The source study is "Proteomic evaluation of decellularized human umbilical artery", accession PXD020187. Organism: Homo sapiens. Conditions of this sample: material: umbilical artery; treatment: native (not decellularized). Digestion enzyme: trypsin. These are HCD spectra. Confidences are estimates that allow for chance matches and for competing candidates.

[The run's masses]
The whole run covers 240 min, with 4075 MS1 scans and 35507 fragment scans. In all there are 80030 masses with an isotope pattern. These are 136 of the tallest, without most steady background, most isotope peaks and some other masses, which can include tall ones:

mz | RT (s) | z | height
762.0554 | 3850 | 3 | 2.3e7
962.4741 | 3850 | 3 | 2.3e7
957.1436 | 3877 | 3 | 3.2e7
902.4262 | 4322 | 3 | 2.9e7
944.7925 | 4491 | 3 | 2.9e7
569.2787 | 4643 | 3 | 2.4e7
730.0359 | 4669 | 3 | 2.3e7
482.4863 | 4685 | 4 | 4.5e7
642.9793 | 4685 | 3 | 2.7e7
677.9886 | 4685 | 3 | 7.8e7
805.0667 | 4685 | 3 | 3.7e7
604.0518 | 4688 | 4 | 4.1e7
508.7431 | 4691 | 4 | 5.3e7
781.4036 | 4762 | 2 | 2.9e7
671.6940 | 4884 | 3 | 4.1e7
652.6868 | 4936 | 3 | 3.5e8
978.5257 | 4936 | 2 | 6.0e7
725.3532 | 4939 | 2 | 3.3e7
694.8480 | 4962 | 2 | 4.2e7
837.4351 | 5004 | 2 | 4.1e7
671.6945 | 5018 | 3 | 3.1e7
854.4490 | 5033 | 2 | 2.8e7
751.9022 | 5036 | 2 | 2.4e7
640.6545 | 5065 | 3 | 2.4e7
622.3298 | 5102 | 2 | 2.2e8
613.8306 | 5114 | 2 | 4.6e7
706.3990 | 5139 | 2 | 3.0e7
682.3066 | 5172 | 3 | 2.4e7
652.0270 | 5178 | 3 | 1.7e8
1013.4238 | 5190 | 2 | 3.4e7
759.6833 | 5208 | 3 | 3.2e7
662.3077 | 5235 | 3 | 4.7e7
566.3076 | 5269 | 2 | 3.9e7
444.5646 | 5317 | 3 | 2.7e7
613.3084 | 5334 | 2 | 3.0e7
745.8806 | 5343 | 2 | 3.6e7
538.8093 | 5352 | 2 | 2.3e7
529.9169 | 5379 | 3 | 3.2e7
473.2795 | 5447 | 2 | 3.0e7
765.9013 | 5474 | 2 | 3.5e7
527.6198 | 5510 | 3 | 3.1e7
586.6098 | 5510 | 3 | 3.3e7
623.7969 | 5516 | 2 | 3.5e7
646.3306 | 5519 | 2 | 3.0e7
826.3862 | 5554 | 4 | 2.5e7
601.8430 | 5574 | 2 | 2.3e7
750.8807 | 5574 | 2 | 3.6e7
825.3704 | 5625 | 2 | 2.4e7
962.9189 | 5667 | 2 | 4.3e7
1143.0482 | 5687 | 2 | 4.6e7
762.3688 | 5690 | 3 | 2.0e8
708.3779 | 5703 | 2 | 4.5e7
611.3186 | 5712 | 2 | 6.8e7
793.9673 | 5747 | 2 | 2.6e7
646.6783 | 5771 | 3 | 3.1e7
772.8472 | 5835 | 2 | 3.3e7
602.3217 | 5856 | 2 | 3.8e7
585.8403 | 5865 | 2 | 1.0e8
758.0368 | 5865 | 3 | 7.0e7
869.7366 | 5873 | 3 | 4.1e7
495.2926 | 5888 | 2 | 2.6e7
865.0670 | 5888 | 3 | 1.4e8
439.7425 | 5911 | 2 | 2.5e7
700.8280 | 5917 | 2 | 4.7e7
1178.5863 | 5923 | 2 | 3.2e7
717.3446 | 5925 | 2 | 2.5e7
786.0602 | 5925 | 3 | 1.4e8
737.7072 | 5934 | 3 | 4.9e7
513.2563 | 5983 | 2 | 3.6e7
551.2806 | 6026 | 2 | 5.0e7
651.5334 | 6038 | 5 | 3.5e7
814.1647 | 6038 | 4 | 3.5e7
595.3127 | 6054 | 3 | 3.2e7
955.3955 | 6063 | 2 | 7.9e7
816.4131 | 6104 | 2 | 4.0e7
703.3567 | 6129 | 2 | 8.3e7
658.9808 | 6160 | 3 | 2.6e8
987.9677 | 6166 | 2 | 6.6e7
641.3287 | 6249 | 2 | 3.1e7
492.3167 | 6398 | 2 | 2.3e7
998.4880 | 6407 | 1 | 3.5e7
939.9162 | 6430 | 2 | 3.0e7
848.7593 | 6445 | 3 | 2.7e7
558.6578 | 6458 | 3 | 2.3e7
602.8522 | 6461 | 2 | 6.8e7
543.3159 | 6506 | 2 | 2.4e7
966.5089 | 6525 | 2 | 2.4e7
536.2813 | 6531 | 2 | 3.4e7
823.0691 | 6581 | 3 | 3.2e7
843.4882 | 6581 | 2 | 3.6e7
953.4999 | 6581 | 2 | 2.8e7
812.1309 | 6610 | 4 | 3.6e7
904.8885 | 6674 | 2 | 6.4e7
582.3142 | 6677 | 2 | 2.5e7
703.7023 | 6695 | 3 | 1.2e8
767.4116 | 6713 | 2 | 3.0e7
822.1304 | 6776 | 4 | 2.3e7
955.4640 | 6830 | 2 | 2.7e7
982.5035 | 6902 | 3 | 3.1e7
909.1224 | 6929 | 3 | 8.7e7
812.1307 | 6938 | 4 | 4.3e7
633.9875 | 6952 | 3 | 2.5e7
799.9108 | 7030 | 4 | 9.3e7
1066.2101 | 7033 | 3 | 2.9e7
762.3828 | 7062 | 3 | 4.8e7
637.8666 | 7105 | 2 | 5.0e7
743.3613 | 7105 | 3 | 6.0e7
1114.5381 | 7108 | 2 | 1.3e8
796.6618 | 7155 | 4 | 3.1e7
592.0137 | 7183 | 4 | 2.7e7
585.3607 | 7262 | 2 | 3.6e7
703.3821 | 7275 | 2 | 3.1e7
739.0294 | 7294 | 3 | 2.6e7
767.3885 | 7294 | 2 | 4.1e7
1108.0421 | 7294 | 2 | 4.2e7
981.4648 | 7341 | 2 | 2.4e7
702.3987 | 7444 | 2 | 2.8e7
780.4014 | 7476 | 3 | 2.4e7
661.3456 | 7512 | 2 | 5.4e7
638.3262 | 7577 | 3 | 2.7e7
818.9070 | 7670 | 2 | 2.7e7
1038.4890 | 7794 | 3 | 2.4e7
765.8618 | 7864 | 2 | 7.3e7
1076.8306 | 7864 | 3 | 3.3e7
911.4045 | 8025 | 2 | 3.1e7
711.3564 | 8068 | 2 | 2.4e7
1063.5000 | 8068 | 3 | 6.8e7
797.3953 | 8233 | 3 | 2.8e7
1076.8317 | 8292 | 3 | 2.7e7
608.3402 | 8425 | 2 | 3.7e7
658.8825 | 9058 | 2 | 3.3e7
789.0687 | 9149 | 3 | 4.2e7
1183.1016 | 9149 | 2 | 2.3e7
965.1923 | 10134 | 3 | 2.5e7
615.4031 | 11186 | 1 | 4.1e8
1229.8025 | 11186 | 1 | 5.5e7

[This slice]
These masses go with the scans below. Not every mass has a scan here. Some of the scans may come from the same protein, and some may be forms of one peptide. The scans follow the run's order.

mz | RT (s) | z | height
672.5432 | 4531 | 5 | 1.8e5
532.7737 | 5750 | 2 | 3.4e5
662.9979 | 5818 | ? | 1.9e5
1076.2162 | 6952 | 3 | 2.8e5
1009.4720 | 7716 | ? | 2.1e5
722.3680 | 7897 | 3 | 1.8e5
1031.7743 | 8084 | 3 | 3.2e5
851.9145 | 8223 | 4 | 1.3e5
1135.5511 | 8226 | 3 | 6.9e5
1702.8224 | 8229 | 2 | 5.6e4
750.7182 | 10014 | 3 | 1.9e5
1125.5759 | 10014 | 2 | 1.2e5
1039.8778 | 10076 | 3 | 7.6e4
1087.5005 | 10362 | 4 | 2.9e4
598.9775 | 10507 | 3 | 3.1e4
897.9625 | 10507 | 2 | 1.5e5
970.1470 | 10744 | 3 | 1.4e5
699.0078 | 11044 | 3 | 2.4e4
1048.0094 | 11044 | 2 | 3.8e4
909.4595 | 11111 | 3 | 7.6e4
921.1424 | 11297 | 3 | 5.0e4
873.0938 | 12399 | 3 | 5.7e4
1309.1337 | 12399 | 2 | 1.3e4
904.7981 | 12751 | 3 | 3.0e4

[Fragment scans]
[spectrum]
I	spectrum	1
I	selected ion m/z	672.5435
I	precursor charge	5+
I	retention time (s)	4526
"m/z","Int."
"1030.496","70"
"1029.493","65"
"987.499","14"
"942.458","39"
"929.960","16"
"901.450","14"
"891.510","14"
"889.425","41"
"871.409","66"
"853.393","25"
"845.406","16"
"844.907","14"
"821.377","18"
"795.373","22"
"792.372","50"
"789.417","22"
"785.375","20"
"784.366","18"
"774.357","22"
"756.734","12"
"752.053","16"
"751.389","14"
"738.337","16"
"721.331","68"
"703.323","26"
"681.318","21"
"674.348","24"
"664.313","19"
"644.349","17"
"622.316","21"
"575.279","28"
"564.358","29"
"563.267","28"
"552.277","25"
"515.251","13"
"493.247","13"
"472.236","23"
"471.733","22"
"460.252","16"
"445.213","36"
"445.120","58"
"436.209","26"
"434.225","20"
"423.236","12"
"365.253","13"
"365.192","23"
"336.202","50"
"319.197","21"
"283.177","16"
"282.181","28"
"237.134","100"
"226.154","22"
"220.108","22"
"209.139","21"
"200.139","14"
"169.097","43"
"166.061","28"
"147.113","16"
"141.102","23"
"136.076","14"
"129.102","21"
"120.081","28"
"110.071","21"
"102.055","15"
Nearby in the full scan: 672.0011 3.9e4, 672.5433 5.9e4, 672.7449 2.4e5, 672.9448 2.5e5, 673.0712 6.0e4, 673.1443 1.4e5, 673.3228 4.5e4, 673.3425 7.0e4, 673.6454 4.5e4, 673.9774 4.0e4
Explained peaks: no ion series assigned
Proposed peptide: not identified

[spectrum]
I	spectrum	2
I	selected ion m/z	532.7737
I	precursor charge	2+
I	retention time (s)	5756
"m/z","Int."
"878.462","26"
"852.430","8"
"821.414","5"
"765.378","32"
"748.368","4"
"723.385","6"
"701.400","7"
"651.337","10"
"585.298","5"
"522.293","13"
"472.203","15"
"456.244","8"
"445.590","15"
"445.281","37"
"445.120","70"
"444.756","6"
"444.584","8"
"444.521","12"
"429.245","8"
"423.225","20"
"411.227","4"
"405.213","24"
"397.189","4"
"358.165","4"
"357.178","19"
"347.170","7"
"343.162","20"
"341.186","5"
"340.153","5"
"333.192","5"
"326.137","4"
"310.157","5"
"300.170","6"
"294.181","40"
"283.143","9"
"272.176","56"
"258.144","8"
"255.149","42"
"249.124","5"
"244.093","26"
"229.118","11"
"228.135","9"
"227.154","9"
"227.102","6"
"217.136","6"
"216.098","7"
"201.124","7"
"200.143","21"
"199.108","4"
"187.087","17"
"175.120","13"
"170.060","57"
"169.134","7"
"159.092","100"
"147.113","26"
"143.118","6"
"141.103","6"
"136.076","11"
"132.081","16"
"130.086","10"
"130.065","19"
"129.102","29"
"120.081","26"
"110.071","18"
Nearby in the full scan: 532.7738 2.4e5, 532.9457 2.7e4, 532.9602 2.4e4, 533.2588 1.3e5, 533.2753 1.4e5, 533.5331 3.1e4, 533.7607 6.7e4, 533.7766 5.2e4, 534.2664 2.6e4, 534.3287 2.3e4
Explained peaks:
147.113: y(1) +K
294.181: y(2) +F
423.225: y(3) +E
522.293: y(4) +V
651.337: y(5) +E
765.378: y(6) +N
878.462: y(7) +L
300.170: b(2) +WL
129.102: y(1)-18
130.086: y(1)-17
405.213: y(3)-18
397.189: b(3)-17
272.176: a(2)
343.162: int(NEV)
357.178: int(LNE)
456.244: int(LNEV)
472.203: int(NEVE)
120.081: Imm-F
159.092: Imm-W
Proposed peptide: WLNEVEFK - 0.99

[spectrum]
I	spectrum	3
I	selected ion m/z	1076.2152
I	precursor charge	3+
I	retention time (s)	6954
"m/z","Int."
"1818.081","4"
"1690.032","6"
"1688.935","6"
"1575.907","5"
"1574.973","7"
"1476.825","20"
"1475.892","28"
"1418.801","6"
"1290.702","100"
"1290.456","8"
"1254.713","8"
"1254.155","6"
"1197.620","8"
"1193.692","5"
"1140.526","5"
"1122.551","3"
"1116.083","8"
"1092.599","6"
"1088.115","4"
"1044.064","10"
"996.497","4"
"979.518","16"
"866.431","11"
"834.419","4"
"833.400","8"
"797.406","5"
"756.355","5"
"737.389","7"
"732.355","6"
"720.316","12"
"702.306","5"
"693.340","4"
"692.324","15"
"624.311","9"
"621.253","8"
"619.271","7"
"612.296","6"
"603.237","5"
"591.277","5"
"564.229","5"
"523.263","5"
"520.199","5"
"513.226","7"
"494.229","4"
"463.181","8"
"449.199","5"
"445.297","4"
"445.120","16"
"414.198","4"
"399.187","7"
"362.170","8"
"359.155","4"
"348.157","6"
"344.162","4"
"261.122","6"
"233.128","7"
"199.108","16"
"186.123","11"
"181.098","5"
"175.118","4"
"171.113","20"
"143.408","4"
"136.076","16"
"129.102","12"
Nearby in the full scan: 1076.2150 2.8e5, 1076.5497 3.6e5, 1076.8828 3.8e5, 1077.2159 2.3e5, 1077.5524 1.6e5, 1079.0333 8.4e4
Explained peaks:
175.118: y(1) +R
523.263: y(4) +AYN
624.311: y(5) +T
737.389: y(6) +I
866.431: y(7) +E
979.518: y(8) +I
1092.599: y(9) +I
1290.702: y(11) +PT
1418.801: y(12) +K
1688.935: y(15) +NVG
1044.064: y(19)^2+
1116.083: y(21)^2+ +GS
1197.620: y(22)^2+ +Y
1254.155: y(23)^2+ +L
199.108: b(2) +TP
362.170: b(3) +Y
449.199: b(4) +S
564.229: b(5) +D
621.253: b(6) +G
720.316: b(7) +V
833.400: b(8) +L
1140.526: b(11) +YGS
181.098: b(2)-18
344.162: b(3)-18
603.237: b(6)-18
702.306: b(7)-18
171.113: a(2)
692.324: a(7)
186.123: int(GK)
233.128: int(PY-28)
261.122: int(PY)
348.157: int(PYS)
359.155: int(SDGV)
399.187: int(PTAE)
414.198: int(AENV)
463.181: int(PYSD)
513.226: int(PTAEN)
520.199: int(PYSDG)
612.296: int(PTAENV)
619.271: int(PYSDGV)
136.076: Imm-Y
Proposed peptide: TPYSDGVLYGSPTAENVGKPTIIEITAYNR - 0.99

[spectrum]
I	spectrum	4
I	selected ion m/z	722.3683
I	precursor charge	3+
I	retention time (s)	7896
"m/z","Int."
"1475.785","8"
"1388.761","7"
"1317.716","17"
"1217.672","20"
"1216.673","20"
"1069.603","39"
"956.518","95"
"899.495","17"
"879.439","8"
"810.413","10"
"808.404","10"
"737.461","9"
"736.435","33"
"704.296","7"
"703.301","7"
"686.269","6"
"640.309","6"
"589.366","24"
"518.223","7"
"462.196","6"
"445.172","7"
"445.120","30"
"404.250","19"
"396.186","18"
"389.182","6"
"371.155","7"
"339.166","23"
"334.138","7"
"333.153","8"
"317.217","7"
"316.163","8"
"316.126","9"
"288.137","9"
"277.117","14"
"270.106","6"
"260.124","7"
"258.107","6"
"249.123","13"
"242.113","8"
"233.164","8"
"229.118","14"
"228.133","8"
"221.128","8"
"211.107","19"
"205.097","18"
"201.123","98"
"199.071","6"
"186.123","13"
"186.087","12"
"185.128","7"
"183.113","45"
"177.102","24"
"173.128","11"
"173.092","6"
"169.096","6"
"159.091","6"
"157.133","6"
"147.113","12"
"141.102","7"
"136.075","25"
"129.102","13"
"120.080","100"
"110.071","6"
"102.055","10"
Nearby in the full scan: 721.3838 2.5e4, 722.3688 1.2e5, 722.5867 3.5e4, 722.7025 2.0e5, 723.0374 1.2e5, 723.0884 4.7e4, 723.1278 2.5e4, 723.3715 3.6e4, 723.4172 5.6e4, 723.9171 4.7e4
Explained peaks:
147.113: y(1) +K
317.217: y(3) +GL
404.250: y(4) +S
589.366: y(5) +K[Carbamidomethyl]
736.435: y(6) +F
899.495: y(7) +Y
956.518: y(8) +G
1069.603: y(9) +L
1216.673: y(10) +F
1317.716: y(11) +T
1388.761: y(12) +A
1475.785: y(13) +S
229.118: b(2) +EV
129.102: y(1)-18
211.107: b(2)-18
339.166: b(3)-18
396.186: b(4)-18
102.055: a(1)
201.123: a(2)
173.092: int(AT)
177.102: int(GF-28)
186.087: int(QG)
205.097: int(GF)
221.128: int(TF-28)
228.133: int(VQ)
242.113: int(SAT-18)
249.123: int(TF)
260.124: int(SAT)
277.117: int(FE)
316.126: int(GFE-18)
333.153: int(QGF)
334.138: int(GFE)
462.196: int(QGFE)
120.080: Imm-F
136.075: Imm-Y
1217.672: y(10) isotope
Proposed peptide: EVQGFESATFLGYFK[Carbamidomethyl]SGLK - 0.90

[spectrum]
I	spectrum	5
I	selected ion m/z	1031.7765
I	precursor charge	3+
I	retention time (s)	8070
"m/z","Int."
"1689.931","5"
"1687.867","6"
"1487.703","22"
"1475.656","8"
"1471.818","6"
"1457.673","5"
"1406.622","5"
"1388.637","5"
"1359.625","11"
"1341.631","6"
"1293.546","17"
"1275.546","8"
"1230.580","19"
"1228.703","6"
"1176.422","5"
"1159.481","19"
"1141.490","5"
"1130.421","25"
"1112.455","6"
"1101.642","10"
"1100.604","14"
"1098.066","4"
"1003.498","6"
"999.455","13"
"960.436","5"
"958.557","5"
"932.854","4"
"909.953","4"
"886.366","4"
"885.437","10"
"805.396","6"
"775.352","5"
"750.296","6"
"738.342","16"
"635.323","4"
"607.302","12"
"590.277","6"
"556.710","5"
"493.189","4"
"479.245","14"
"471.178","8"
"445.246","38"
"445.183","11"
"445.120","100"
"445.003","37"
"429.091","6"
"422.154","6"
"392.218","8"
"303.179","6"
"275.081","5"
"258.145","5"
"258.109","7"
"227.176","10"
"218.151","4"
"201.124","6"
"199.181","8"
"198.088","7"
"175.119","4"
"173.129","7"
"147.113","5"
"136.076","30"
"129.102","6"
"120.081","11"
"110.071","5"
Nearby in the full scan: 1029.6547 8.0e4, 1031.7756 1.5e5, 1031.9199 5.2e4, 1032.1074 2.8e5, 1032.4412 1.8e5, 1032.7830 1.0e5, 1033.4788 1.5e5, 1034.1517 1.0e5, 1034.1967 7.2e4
Explained peaks:
147.113: y(1) +K
218.151: y(2) +A
392.218: y(4) +SS
479.245: y(5) +S
607.302: y(6) +Q
738.342: y(7) +M
999.455: y(9) +NF
1159.481: y(10) +C[Carbamidomethyl]
886.366: b(11)
1130.421: b(13) +ED
129.102: y(1)-18
201.124: y(2)-17
590.277: y(6)-17
1141.490: y(10)-18
198.088: b(3)-18
258.109: int(GAE)
258.145: int(SLG)
493.189: int(AC[Carbamidomethyl]NF)
120.081: Imm-F
136.076: Imm-Y
Proposed peptide: GTGAGGDSGPEEDYLSLGAEAC[Carbamidomethyl]NFMQSSSAK - 0.90

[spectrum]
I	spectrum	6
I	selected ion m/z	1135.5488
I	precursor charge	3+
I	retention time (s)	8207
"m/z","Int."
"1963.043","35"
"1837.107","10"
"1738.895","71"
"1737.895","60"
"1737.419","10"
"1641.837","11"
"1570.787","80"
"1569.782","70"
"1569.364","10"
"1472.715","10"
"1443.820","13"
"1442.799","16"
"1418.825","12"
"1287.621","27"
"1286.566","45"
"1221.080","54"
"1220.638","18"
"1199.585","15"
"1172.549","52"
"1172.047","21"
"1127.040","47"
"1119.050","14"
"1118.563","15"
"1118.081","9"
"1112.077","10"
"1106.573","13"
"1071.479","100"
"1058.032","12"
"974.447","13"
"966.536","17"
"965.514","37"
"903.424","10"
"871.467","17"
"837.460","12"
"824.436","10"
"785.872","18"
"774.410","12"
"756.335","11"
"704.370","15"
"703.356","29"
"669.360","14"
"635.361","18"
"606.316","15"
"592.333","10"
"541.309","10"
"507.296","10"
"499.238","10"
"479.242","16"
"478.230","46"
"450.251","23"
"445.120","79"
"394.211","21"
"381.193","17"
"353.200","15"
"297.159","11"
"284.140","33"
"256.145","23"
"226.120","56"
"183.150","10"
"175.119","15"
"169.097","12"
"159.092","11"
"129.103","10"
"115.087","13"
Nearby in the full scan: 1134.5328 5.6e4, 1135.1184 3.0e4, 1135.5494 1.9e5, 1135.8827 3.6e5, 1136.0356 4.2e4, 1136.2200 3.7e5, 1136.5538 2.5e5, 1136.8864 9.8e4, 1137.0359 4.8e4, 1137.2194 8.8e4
Explained peaks:
175.119: y(1) +R
478.230: y(4) +SSE
756.335: y(6) +YD
1071.479: y(9) +PAF
1286.566: y(11) +SQ
1172.047: y(20)^2+
541.309: b(6)
669.360: b(8) +AG
837.460: b(10) +PA
965.514: b(11) +Q
226.120: b(3)-18
129.103: a(2)
297.159: int(PAQ)
381.193: int(PPW)
394.211: int(PAQP)
507.296: int(PIAGPA)
703.356: int(PPPWPQ)
159.092: Imm-W
1172.549: y(20)^2+ isotope
Proposed peptide: GVSSPIAGPAQPPPWPQPAPWSQPAFYDSSER - 0.90

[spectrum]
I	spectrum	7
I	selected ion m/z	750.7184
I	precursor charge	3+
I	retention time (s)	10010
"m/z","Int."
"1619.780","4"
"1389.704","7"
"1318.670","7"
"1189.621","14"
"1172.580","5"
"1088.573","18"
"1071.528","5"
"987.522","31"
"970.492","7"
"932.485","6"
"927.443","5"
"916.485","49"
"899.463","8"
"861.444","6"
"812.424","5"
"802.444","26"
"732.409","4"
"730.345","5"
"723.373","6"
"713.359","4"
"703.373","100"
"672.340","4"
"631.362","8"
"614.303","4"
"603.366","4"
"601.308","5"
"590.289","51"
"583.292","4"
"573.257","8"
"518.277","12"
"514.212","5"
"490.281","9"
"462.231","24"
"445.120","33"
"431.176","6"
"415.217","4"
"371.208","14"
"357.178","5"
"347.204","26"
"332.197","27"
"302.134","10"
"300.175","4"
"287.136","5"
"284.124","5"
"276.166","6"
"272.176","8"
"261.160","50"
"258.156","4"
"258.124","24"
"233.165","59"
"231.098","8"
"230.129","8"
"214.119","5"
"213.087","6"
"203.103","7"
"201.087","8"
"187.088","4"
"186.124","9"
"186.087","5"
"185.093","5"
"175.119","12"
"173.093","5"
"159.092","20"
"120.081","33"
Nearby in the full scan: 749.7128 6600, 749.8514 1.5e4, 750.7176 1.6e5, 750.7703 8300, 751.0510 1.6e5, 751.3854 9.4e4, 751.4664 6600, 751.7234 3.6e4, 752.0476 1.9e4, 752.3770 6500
Explained peaks:
175.119: y(1) +R
276.166: y(2) +T
347.204: y(3) +A
462.231: y(4) +D
590.289: y(5) +Q
703.373: y(6) +L
802.444: y(7) +V
916.485: y(8) +N
987.522: y(9) +A
1088.573: y(10) +T
1189.621: y(11) +T
1318.670: y(12) +E
1389.704: y(13) +A
1619.780: y(15) +TE
261.160: b(2) +FL
332.197: b(3) +A
518.277: b(4) +W
631.362: b(5) +L
732.409: b(6) +T
861.444: b(7) +E
932.485: b(8) +A
258.156: y(2)-18
573.257: y(5)-17
287.136: y(5)-17^2+
899.463: y(8)-17
970.492: y(9)-17
233.165: a(2)
490.281: a(4)
603.366: a(5)
173.093: int(TA)
185.093: int(TT-18)
186.087: int(AN)
186.124: int(NV-28)
201.087: int(EA)
203.103: int(TT)
213.087: int(TE-18)
214.119: int(NV)
230.129: int(AW-28)
231.098: int(TE)
258.124: int(AW)
284.124: int(TEA-18)
302.134: int(TEA)
357.178: int(LQD)
371.208: int(LAW)
415.217: int(LTEA)
431.176: int(TEAE)
120.081: Imm-F
159.092: Imm-W
Proposed peptide: FLAWLTEAETTANVLQDATR - 0.99

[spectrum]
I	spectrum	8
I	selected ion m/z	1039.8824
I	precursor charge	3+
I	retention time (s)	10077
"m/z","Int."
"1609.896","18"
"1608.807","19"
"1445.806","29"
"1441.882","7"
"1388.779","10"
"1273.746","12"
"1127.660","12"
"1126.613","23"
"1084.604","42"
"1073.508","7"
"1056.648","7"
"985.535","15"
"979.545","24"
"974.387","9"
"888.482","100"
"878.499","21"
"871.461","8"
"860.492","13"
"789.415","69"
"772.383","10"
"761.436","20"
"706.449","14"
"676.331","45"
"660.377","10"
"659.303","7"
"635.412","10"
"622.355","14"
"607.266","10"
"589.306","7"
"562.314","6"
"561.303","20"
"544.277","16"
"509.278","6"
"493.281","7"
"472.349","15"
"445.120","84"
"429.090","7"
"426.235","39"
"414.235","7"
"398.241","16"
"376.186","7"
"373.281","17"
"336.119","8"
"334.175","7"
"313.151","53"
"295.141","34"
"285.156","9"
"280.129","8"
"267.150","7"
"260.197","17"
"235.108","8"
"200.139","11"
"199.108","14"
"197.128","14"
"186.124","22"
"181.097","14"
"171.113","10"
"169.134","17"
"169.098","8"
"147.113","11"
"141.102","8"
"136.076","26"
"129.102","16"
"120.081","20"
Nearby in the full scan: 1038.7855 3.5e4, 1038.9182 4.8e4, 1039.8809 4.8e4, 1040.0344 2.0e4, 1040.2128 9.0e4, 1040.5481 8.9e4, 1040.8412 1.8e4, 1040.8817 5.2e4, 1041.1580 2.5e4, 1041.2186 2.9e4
Explained peaks:
147.113: y(1) +K
260.197: y(2) +L
373.281: y(3) +I
472.349: y(4) +V
635.412: y(5) +Y
706.449: y(6) +A
878.499: y(8) +GD
979.545: y(9) +T
1126.613: y(10) +F
1608.807: y(14)
414.235: b(3) +[Carbamidomethyl]-VEK
561.303: b(4) +F
676.331: b(5) +D
789.415: b(6) +L
888.482: b(7) +V
985.535: b(8) +P
1084.604: b(9) +V
860.492: y(8)-18
199.108: b(3)-17^2+
544.277: b(4)-17
659.303: b(5)-17
772.383: b(6)-17
871.461: b(7)-17
129.102: a(1)
169.134: int(VP-28)
197.128: int(VP)
235.108: int(AY)
295.141: int(PTN-18)
313.151: int(PTN)
334.175: int(LYG)
336.119: int(YGD)
376.186: int(FDL)
426.235: int(PTNL)
622.355: int(PVPTNL)
120.081: Imm-F
136.076: Imm-Y
Proposed peptide: [Carbamidomethyl]-VEKFDLVPVPTNLYGDFFTGDAYVILK - 0.70; something else - 0.30

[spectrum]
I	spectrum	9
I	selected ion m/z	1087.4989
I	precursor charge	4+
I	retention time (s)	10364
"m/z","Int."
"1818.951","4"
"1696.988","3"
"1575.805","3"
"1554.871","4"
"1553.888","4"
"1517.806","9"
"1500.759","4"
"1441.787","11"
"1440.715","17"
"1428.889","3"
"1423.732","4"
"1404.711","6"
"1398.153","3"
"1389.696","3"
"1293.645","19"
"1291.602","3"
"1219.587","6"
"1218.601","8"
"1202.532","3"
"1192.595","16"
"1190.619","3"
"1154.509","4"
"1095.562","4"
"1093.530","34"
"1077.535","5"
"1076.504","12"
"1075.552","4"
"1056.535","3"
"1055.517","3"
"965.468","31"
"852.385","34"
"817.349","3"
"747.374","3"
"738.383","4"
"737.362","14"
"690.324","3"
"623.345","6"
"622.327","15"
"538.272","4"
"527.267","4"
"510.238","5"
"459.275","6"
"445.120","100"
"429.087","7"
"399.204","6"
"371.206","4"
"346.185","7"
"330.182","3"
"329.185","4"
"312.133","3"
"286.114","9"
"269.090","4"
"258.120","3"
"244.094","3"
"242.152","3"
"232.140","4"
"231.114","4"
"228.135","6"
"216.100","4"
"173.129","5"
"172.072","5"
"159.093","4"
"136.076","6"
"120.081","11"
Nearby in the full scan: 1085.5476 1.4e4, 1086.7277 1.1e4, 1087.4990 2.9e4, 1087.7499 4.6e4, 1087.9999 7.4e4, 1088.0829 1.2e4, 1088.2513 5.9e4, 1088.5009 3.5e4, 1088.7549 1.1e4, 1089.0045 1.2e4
Explained peaks:
232.140: y(2) +GR
346.185: y(3) +N
459.275: y(4) +L
622.327: y(5) +Y
737.362: y(6) +D
852.385: y(7) +D
965.468: y(8) +L
1093.530: y(9) +Q
1192.595: y(10) +V
1293.645: y(11) +T
1440.715: y(12) +F
172.072: b(2) +NG
286.114: b(3) +N
399.204: b(4) +L
527.267: b(5) +Q
690.324: b(6) +Y
1154.509: b(19)^2+
1076.504: y(9)-17
538.272: y(9)-18^2+
269.090: b(3)-17
510.238: b(5)-17
258.120: a(3)
371.206: a(4)
216.100: int(SQ)
228.135: int(NL)
242.152: int(LQ)
244.094: int(NE)
329.185: int(TVQ)
120.081: Imm-F
136.076: Imm-Y
159.093: Imm-W
Proposed peptide: NGNLQYDLHYWLGNEC[Carbamidomethyl]SQDESGAAAIFTVQLDDYLNGR - 0.90

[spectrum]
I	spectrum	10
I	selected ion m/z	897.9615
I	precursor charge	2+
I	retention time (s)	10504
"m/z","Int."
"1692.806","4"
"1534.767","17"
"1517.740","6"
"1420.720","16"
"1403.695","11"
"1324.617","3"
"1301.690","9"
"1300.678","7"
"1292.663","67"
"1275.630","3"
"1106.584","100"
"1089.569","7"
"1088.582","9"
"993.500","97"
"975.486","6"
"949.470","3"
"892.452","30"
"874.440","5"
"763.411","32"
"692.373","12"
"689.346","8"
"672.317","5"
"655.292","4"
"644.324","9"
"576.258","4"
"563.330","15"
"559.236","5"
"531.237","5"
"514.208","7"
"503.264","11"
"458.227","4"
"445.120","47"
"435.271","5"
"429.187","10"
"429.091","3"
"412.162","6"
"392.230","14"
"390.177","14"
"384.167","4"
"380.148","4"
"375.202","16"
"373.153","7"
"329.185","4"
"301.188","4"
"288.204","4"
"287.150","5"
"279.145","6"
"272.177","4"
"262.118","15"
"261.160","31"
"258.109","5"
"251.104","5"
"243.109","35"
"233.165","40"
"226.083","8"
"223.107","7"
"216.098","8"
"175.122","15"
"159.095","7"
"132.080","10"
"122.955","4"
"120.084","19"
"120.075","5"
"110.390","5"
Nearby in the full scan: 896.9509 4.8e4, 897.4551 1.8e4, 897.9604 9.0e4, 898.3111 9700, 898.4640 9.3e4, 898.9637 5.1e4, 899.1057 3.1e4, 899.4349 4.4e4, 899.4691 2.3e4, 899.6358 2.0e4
Explained peaks:
288.204: y(2) +LR
435.271: y(3) +F
563.330: y(4) +Q
692.373: y(5) +E
763.411: y(6) +A
892.452: y(7) +E
993.500: y(8) +T
1106.584: y(9) +L
1292.663: y(10) +W
1420.720: y(11) +Q
1534.767: y(12) +N
261.160: b(2) +IF
375.202: b(3) +N
503.264: b(4) +Q
689.346: b(5) +W
874.440: y(7)-18
975.486: y(8)-18
1088.582: y(9)-18
1275.630: y(10)-17
1403.695: y(11)-17
1517.740: y(12)-17
672.317: b(5)-17
233.165: a(2)
243.109: int(NQ)
258.109: int(EQ)
262.118: int(FN)
390.177: int(FNQ)
429.187: int(NQW)
576.258: int(FNQW)
Proposed peptide: IFNQWLTEAEQFLR - 0.99

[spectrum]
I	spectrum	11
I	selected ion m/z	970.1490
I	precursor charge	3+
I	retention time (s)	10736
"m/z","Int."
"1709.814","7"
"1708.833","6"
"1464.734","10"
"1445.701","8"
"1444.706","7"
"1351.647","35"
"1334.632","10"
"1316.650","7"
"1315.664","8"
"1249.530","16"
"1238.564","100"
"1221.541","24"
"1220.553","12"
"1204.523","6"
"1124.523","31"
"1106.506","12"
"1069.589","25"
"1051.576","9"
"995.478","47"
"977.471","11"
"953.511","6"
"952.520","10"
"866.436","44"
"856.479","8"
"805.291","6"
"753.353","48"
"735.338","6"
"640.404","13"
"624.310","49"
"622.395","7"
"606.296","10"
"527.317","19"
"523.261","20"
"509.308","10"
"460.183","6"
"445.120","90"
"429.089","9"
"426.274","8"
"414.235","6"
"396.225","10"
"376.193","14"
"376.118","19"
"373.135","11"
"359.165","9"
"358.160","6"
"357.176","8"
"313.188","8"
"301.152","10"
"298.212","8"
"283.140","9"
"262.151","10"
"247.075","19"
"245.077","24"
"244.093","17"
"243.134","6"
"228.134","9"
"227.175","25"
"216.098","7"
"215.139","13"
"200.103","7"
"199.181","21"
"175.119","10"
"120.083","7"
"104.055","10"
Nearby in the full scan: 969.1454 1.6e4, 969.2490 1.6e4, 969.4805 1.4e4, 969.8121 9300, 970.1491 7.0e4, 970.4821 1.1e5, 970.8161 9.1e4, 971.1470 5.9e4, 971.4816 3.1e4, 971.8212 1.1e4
Explained peaks:
175.119: y(1) +R
262.151: y(2) +S
376.193: y(3) +N
523.261: y(4) +F
624.310: y(5) +T
753.353: y(6) +E
866.436: y(7) +L
995.478: y(8) +E
1124.523: y(9) +E
1238.564: y(10) +N
1351.647: y(11) +I
1464.734: y(12) +L
227.175: b(2) +IL
298.212: b(3) +A
426.274: b(4) +Q
527.317: b(5) +T
640.404: b(6) +L
856.479: b(8) +TD
1069.589: b(11) +GGV
1315.664: b(13) +MD
1444.706: b(14) +E
359.165: y(3)-17
606.296: y(5)-18
735.338: y(6)-18
977.471: y(8)-18
1106.506: y(9)-18
1220.553: y(10)-18
1221.541: y(10)-17
1334.632: y(11)-17
509.308: b(5)-18
622.395: b(6)-18
952.520: b(10)-18
1051.576: b(11)-18
199.181: a(2)
200.103: int(AQ)
215.139: int(TL)
216.098: int(NE-28)
228.134: int(IN)
243.134: int(EL)
244.093: int(NE)
245.077: int(DE)
247.075: int(MD)
283.140: int(AQT-18)
301.152: int(AQT)
313.188: int(LAQ)
357.176: int(INE)
358.160: int(DEL)
373.135: int(NEE)
376.118: int(MDE)
414.235: int(LAQT)
104.055: Imm-M
120.083: Imm-F
1445.701: b(14) isotope
Proposed peptide: ILAQTLTDGGVMDELINEELETFNSR - 0.99

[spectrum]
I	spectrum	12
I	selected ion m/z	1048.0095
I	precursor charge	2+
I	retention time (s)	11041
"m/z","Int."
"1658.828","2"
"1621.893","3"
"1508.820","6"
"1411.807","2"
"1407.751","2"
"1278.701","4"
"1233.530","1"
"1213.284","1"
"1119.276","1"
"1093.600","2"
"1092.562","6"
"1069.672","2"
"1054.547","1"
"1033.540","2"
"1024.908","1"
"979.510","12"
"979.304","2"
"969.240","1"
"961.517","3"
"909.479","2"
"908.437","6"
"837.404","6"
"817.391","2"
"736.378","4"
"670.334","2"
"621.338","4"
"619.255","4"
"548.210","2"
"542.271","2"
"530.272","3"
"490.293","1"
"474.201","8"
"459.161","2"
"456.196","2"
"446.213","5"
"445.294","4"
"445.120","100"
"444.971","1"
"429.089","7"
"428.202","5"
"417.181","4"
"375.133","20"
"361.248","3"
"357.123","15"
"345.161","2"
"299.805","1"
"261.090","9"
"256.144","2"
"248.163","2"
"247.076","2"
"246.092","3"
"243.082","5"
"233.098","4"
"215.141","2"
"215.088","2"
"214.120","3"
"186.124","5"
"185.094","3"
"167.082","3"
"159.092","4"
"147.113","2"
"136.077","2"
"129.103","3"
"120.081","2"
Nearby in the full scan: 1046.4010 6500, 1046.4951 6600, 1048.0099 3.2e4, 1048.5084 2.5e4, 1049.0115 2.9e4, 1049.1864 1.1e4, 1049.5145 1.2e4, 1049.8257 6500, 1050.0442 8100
Explained peaks:
147.113: y(1) +K
248.163: y(2) +T
361.248: y(3) +L
490.293: y(4) +E
621.338: y(5) +M
837.404: y(7) +TD
908.437: y(8) +A
1092.562: y(10) +LA
261.090: b(2) +EM
375.133: b(3) +N
474.201: b(4) +V
817.391: b(7) +LTE
129.103: y(1)-18
243.082: b(2)-18
357.123: b(3)-18
456.196: b(4)-18
670.334: b(6)-18
233.098: a(2)
345.161: int(MNV)
417.181: int(TEW)
159.092: Imm-W
Proposed peptide: EMNVLTEWLAATDMELTK - 0.99

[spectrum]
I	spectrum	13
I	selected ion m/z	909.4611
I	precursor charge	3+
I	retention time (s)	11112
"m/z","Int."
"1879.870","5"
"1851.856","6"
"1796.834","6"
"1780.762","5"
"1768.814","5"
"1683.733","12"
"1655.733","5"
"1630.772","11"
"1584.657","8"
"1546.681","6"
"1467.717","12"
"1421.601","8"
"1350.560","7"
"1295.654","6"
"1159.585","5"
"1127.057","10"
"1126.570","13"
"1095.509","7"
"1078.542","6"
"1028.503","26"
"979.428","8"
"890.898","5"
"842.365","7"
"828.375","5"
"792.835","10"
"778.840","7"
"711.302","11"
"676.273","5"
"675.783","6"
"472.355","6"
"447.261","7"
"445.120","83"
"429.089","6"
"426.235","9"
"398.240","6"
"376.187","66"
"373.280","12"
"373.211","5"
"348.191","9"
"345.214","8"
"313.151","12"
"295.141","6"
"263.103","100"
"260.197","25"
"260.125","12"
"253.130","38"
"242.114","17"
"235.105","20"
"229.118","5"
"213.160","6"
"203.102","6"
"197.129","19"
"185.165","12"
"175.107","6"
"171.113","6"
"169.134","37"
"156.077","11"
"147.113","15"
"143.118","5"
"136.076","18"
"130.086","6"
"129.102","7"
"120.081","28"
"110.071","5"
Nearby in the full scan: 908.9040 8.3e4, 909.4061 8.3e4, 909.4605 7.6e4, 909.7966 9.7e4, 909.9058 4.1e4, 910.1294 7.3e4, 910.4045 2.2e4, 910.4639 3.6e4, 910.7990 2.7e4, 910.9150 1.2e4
Explained peaks:
147.113: y(1) +K
260.197: y(2) +L
373.280: y(3) +I
472.355: y(4) +V
1295.654: y(11)
1467.717: y(13) +GD
1630.772: y(14) +Y
1028.503: y(18)^2+
1126.570: y(20)^2+ +PV
263.103: b(2) +FD
376.187: b(3) +L
129.102: y(1)-18
130.086: y(1)-17
345.214: y(6)-17^2+
235.105: a(2)
348.191: a(3)
169.134: int(VP-28)
185.165: int(LV-28)
197.129: int(VP)
213.160: int(LV)
229.118: int(DL)
295.141: int(PTN-18)
313.151: int(PTN)
426.235: int(PTNL)
447.261: int(AYVI)
120.081: Imm-F
136.076: Imm-Y
Proposed peptide: FDLVPVPTNLYGDFFTGDAYVILK with a sodium ion in place of a proton (+21.982 Da) (unlocalised) - 0.40; something else - 0.60

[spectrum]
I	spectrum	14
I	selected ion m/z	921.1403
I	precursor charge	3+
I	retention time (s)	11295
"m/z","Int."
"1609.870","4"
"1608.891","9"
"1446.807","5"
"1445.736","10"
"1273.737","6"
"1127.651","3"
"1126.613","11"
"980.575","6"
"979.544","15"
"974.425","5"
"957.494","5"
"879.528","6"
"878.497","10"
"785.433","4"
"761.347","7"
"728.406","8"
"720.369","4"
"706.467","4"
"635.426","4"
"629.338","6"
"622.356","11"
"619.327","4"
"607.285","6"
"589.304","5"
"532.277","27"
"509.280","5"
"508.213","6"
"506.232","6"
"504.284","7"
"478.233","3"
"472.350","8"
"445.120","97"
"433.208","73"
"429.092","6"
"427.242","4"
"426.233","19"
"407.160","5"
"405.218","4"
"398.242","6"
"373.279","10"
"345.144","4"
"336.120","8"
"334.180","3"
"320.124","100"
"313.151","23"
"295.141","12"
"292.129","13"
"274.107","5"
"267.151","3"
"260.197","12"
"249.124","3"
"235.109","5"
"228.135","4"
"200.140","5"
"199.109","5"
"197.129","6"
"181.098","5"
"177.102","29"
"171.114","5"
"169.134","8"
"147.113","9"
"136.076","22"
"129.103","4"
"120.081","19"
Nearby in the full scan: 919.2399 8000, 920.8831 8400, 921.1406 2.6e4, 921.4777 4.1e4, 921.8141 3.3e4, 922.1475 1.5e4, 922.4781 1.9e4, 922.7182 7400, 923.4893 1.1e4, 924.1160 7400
Explained peaks:
147.113: y(1) +K
260.197: y(2) +L
373.279: y(3) +I
472.350: y(4) +V
878.497: y(8)
979.544: y(9) +T
1126.613: y(10) +F
1445.736: y(13) +GDF
320.124: b(2) +[Carbamidomethyl]-FD
433.208: b(3) +L
532.277: b(4) +V
728.406: b(6) +PV
129.103: y(1)-18
177.102: a(1)
292.129: a(2)
405.218: a(3)
504.284: a(4)
169.134: int(VP-28)
171.114: int(PT-28)
181.098: int(PT-18)
197.129: int(VP)
199.109: int(PT)
200.140: int(NL-28)
228.135: int(NL)
235.109: int(AY)
249.124: int(FT)
295.141: int(PTN-18)
313.151: int(PTN)
336.120: int(YGD)
407.160: int(GDAY)
426.233: int(PTNL)
622.356: int(PVPTNL)
120.081: Imm-F
136.076: Imm-Y
Proposed peptide: [Carbamidomethyl]-FDLVPVPTNLYGDFFTGDAYVILK - 0.75; something else - 0.25

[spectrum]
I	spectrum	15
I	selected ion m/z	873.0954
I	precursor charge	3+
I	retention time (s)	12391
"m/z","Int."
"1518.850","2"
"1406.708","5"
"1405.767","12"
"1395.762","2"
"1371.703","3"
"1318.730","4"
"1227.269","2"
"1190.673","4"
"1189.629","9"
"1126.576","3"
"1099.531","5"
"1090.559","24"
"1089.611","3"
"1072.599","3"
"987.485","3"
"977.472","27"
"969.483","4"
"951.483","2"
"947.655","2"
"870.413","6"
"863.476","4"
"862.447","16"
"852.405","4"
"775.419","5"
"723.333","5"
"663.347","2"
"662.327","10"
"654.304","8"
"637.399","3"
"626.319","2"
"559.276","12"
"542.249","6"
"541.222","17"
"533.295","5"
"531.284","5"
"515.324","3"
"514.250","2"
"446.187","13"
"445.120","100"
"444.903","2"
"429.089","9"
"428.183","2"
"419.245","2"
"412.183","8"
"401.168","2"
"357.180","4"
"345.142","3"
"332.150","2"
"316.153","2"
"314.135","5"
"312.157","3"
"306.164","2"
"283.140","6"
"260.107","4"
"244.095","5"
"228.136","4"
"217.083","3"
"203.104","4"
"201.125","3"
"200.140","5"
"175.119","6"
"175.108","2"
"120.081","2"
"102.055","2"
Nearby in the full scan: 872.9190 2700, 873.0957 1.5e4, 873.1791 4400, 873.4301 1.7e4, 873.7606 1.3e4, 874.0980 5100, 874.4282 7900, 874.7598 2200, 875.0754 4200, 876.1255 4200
Explained peaks:
175.119: y(1) +R
306.164: y(2) +M
419.245: y(3) +L
533.295: y(4) +N
662.327: y(5) +E
775.419: y(6) +L
862.447: y(7) +S
977.472: y(8) +D
1090.559: y(9) +L
1189.629: y(10) +V
203.104: b(2) +TT
332.150: b(3) +E
446.187: b(4) +N
559.276: b(5) +I
314.135: b(3)-18
428.183: b(4)-18
542.249: b(5)-17
175.108: a(2)
283.140: int(PGGA)
316.153: int(SEV)
345.142: int(TEN)
357.180: int(ENI)
412.183: int(PGGAE)
102.055: Imm-E
Proposed peptide: TTENIPGGAEEISEVLDSLENLMR - 0.99

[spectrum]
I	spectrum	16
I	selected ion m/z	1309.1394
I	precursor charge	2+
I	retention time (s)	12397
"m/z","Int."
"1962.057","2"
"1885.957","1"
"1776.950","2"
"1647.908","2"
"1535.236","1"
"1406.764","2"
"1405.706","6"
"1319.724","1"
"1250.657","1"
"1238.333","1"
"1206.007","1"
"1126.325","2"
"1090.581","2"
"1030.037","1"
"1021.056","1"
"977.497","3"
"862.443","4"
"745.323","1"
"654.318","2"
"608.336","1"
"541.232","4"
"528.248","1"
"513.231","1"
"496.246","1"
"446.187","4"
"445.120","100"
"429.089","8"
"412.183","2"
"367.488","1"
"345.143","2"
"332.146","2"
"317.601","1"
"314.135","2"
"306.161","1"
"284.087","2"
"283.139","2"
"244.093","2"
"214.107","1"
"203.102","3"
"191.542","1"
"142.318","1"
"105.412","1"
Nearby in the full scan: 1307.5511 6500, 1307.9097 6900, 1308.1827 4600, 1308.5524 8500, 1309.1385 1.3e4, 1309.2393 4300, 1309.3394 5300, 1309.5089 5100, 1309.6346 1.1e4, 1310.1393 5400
The same neutral mass as scan 15, at another charge and at about the same time. The peaks in common include that scan's b(2), b(3), b(4), y(2) and y(7).
Explained peaks:
306.161: y(2) +MR
862.443: y(7)
1405.706: y(12)
203.102: b(2) +TT
332.146: b(3) +E
446.187: b(4) +N
314.135: b(3)-18
Proposed peptide: TTENIPGGAEEISEVLDSLENLMR - 0.90

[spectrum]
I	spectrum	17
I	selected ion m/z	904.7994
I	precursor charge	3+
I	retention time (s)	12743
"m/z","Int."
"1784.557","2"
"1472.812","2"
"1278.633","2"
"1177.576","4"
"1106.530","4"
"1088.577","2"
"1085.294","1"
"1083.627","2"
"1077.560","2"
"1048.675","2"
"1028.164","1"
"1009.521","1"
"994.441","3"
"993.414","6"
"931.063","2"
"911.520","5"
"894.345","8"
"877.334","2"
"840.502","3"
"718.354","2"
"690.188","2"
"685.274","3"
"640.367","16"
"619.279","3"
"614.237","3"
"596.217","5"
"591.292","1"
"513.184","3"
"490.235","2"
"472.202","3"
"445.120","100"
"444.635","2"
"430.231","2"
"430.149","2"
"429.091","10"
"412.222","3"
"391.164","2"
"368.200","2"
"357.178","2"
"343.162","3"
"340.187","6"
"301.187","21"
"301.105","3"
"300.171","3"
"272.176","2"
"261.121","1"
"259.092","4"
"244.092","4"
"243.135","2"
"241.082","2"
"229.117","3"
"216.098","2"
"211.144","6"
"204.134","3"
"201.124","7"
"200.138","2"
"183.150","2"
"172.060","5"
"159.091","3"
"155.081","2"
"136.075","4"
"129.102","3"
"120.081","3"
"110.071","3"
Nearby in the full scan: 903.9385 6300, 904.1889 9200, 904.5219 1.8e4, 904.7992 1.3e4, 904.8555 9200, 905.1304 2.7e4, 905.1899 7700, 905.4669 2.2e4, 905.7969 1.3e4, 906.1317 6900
Explained peaks:
204.134: y(2) +GK
301.187: y(3) +P
430.231: y(4) +E
640.367: y(6) +PL
911.520: y(9) +ASI
229.117: b(2) +DL
343.162: b(3) +N
472.202: b(4) +E
619.279: b(5) +F
718.354: b(6) +V
129.102: y(1)-18
412.222: y(4)-18
201.124: a(2)
340.187: int(PLE)
357.178: int(LNE)
391.164: int(NEF)
120.081: Imm-F
159.091: Imm-W
Proposed peptide: DLNEFVLWLEEADNIASIPLEPGK - 0.90

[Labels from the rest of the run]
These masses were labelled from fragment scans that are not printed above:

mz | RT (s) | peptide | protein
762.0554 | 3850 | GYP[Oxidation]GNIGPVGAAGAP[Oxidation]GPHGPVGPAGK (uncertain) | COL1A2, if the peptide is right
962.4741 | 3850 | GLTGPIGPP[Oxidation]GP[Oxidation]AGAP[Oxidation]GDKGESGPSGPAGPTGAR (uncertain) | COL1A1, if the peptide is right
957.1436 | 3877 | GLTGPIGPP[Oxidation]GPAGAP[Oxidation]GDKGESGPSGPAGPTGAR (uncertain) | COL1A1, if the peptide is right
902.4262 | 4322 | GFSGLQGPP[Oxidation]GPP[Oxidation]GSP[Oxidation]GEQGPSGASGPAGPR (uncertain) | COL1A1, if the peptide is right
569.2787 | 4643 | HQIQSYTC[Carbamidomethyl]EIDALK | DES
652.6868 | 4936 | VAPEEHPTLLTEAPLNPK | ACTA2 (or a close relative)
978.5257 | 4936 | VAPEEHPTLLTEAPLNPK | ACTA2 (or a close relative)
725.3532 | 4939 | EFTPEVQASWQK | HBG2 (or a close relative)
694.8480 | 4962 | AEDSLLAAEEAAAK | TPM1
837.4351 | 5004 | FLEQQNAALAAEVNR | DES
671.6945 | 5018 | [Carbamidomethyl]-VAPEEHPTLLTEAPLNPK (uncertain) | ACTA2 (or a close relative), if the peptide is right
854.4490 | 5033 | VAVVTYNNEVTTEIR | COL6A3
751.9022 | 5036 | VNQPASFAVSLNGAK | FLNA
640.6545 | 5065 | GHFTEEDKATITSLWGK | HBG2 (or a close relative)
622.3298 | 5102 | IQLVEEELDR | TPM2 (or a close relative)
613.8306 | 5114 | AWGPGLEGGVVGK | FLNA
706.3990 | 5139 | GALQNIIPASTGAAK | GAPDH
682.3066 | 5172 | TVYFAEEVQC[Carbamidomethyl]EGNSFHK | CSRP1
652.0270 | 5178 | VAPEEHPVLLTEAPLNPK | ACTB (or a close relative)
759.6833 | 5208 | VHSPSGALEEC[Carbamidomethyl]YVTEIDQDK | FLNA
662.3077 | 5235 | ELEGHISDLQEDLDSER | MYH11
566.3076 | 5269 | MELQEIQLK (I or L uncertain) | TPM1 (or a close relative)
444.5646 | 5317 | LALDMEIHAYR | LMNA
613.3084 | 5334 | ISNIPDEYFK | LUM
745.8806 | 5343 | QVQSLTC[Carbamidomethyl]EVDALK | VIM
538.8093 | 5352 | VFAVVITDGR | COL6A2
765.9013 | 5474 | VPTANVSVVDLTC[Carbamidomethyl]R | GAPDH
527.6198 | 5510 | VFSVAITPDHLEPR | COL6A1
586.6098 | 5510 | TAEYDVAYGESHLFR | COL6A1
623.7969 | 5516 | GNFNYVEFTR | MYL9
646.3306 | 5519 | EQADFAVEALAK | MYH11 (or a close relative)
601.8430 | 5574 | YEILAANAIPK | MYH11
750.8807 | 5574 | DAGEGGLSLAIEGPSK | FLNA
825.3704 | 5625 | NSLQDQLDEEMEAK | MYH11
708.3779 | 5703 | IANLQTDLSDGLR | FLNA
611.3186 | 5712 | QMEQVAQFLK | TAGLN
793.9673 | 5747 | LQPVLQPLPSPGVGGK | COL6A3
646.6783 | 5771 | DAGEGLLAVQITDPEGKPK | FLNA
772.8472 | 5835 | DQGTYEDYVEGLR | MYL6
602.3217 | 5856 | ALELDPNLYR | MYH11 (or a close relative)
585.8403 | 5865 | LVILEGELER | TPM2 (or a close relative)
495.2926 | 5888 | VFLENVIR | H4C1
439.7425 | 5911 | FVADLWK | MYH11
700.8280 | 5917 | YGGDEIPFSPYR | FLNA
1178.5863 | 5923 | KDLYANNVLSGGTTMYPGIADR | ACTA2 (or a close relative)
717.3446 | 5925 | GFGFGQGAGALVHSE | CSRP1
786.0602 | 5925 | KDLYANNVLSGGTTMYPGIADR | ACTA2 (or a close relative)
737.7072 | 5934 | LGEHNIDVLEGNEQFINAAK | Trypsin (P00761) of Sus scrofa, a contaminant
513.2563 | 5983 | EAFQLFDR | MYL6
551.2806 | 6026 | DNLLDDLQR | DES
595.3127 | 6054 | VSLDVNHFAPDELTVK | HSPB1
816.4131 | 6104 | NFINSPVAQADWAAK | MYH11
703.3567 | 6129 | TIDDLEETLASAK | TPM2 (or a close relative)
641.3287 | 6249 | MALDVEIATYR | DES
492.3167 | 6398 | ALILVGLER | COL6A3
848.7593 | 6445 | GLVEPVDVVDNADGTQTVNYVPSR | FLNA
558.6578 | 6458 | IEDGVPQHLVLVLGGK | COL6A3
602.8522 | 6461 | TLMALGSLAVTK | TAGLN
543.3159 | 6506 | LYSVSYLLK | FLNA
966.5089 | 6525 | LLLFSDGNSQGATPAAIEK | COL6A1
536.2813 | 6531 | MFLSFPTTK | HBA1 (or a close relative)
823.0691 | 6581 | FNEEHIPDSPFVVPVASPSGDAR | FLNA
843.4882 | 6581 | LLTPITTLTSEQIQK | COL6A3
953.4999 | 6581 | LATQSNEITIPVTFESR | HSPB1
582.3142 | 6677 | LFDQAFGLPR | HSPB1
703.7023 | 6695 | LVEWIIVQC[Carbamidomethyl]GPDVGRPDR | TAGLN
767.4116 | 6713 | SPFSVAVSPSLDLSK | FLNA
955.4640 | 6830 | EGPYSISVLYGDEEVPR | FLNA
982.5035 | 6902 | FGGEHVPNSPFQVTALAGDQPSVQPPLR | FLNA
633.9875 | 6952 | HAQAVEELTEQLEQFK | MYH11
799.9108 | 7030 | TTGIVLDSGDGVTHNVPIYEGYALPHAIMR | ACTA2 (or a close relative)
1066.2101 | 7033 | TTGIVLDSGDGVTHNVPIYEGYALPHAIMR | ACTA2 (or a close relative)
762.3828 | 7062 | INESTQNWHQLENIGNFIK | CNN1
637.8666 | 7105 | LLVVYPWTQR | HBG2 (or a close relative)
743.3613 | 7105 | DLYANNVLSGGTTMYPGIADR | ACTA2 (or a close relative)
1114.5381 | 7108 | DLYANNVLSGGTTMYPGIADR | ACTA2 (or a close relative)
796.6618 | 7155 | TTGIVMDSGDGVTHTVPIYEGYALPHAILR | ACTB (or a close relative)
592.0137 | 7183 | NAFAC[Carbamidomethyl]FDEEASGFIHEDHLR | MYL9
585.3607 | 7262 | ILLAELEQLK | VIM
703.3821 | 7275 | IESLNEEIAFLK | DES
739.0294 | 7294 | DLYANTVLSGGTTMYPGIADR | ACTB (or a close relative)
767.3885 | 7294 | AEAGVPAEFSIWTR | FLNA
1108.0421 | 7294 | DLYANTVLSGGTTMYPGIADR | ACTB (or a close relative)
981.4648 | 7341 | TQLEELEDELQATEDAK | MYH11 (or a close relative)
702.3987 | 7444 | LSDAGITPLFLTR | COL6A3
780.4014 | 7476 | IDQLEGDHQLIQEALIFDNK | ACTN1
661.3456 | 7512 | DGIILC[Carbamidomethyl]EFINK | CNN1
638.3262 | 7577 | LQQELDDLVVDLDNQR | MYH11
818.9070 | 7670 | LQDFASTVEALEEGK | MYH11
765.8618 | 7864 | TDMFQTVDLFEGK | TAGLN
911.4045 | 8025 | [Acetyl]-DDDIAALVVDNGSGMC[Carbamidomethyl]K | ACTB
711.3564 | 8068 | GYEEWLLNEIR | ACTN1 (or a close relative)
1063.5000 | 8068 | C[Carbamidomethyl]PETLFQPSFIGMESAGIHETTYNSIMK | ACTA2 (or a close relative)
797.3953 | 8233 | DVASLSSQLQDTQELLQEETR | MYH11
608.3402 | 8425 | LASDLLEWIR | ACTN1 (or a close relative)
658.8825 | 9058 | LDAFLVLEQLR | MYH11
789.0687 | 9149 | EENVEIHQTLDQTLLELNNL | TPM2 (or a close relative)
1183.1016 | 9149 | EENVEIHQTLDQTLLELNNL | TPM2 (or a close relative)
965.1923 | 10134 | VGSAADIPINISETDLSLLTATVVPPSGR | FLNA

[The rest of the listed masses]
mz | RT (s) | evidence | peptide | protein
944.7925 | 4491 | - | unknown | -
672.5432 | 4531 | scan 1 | unknown | -
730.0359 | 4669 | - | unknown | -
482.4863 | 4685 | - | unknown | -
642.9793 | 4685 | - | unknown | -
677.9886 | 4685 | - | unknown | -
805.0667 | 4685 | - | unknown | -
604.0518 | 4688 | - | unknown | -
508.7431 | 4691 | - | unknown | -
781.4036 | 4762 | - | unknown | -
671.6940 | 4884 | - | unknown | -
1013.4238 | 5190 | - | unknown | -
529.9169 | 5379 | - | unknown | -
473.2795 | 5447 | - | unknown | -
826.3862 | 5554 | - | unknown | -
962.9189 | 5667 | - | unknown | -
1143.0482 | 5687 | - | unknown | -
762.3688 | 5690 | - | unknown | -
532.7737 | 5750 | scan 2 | WLNEVEFK | DMD
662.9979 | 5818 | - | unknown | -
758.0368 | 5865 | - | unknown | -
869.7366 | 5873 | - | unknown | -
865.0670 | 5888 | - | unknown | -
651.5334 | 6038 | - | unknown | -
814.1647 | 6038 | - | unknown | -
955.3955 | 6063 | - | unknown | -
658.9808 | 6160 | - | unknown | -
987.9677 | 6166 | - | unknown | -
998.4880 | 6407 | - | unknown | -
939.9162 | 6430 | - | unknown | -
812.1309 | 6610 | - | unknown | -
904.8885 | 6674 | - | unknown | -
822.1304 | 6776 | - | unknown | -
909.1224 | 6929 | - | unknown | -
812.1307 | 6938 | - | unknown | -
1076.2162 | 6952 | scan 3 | TPYSDGVLYGSPTAENVGKPTIIEITAYNR | SGCE
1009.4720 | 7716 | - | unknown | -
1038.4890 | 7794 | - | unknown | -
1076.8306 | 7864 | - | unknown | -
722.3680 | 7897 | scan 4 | EVQGFESATFLGYFK[Carbamidomethyl]SGLK | GSN
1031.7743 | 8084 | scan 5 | GTGAGGDSGPEEDYLSLGAEAC[Carbamidomethyl]NFMQSSSAK | SYNPO2
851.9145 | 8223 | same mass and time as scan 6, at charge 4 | GVSSPIAGPAQPPPWPQPAPWSQPAFYDSSER | SYNPO2
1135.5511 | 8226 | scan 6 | GVSSPIAGPAQPPPWPQPAPWSQPAFYDSSER | SYNPO2
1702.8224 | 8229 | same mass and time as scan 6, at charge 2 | GVSSPIAGPAQPPPWPQPAPWSQPAFYDSSER | SYNPO2
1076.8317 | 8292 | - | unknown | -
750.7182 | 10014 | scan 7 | FLAWLTEAETTANVLQDATR | DMD
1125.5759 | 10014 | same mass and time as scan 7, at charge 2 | FLAWLTEAETTANVLQDATR | DMD
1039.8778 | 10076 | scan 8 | [Carbamidomethyl]-VEKFDLVPVPTNLYGDFFTGDAYVILK (uncertain) | GSN, if the peptide is right
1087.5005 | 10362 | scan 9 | NGNLQYDLHYWLGNEC[Carbamidomethyl]SQDESGAAAIFTVQLDDYLNGR | GSN
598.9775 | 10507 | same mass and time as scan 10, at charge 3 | IFNQWLTEAEQFLR | DMD
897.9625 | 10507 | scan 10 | IFNQWLTEAEQFLR | DMD
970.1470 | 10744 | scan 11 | ILAQTLTDGGVMDELINEELETFNSR | DMD
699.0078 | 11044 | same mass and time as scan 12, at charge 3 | EMNVLTEWLAATDMELTK | DMD
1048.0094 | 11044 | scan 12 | EMNVLTEWLAATDMELTK | DMD
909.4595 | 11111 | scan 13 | FDLVPVPTNLYGDFFTGDAYVILK + a sodium ion in place of a proton (+21.982 Da) (site open) (only a guess) | GSN, if the peptide is right
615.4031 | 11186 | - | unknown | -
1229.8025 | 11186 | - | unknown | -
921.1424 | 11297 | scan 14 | [Carbamidomethyl]-FDLVPVPTNLYGDFFTGDAYVILK (uncertain) | GSN, if the peptide is right
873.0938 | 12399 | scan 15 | TTENIPGGAEEISEVLDSLENLMR | DMD
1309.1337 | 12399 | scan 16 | TTENIPGGAEEISEVLDSLENLMR | DMD
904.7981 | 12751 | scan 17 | DLNEFVLWLEEADNIASIPLEPGK | DMD

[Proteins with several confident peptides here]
- Scans 2, 7, 10, 11, 12, 15, 16 and 17: 7 peptides of Dystrophin (DMD, P11532). These scans cover residues 1281-1288, 1291-1314, 1325-1350, 1579-1596, 2115-2128, 2219-2242 and 2701-2720 of its 3685 residues.
- Scans 4 and 9: 2 peptides of Gelsolin (GSN, P06396). These scans cover residues 105-142 and 148-166 of its 782 residues. Scans 8, 13 and 14 may belong here too.
- Scans 5 and 6: 2 peptides of Synaptopodin-2 (SYNPO2, Q9UMS6). These scans cover residues 635-666 and 722-752 of its 1093 residues.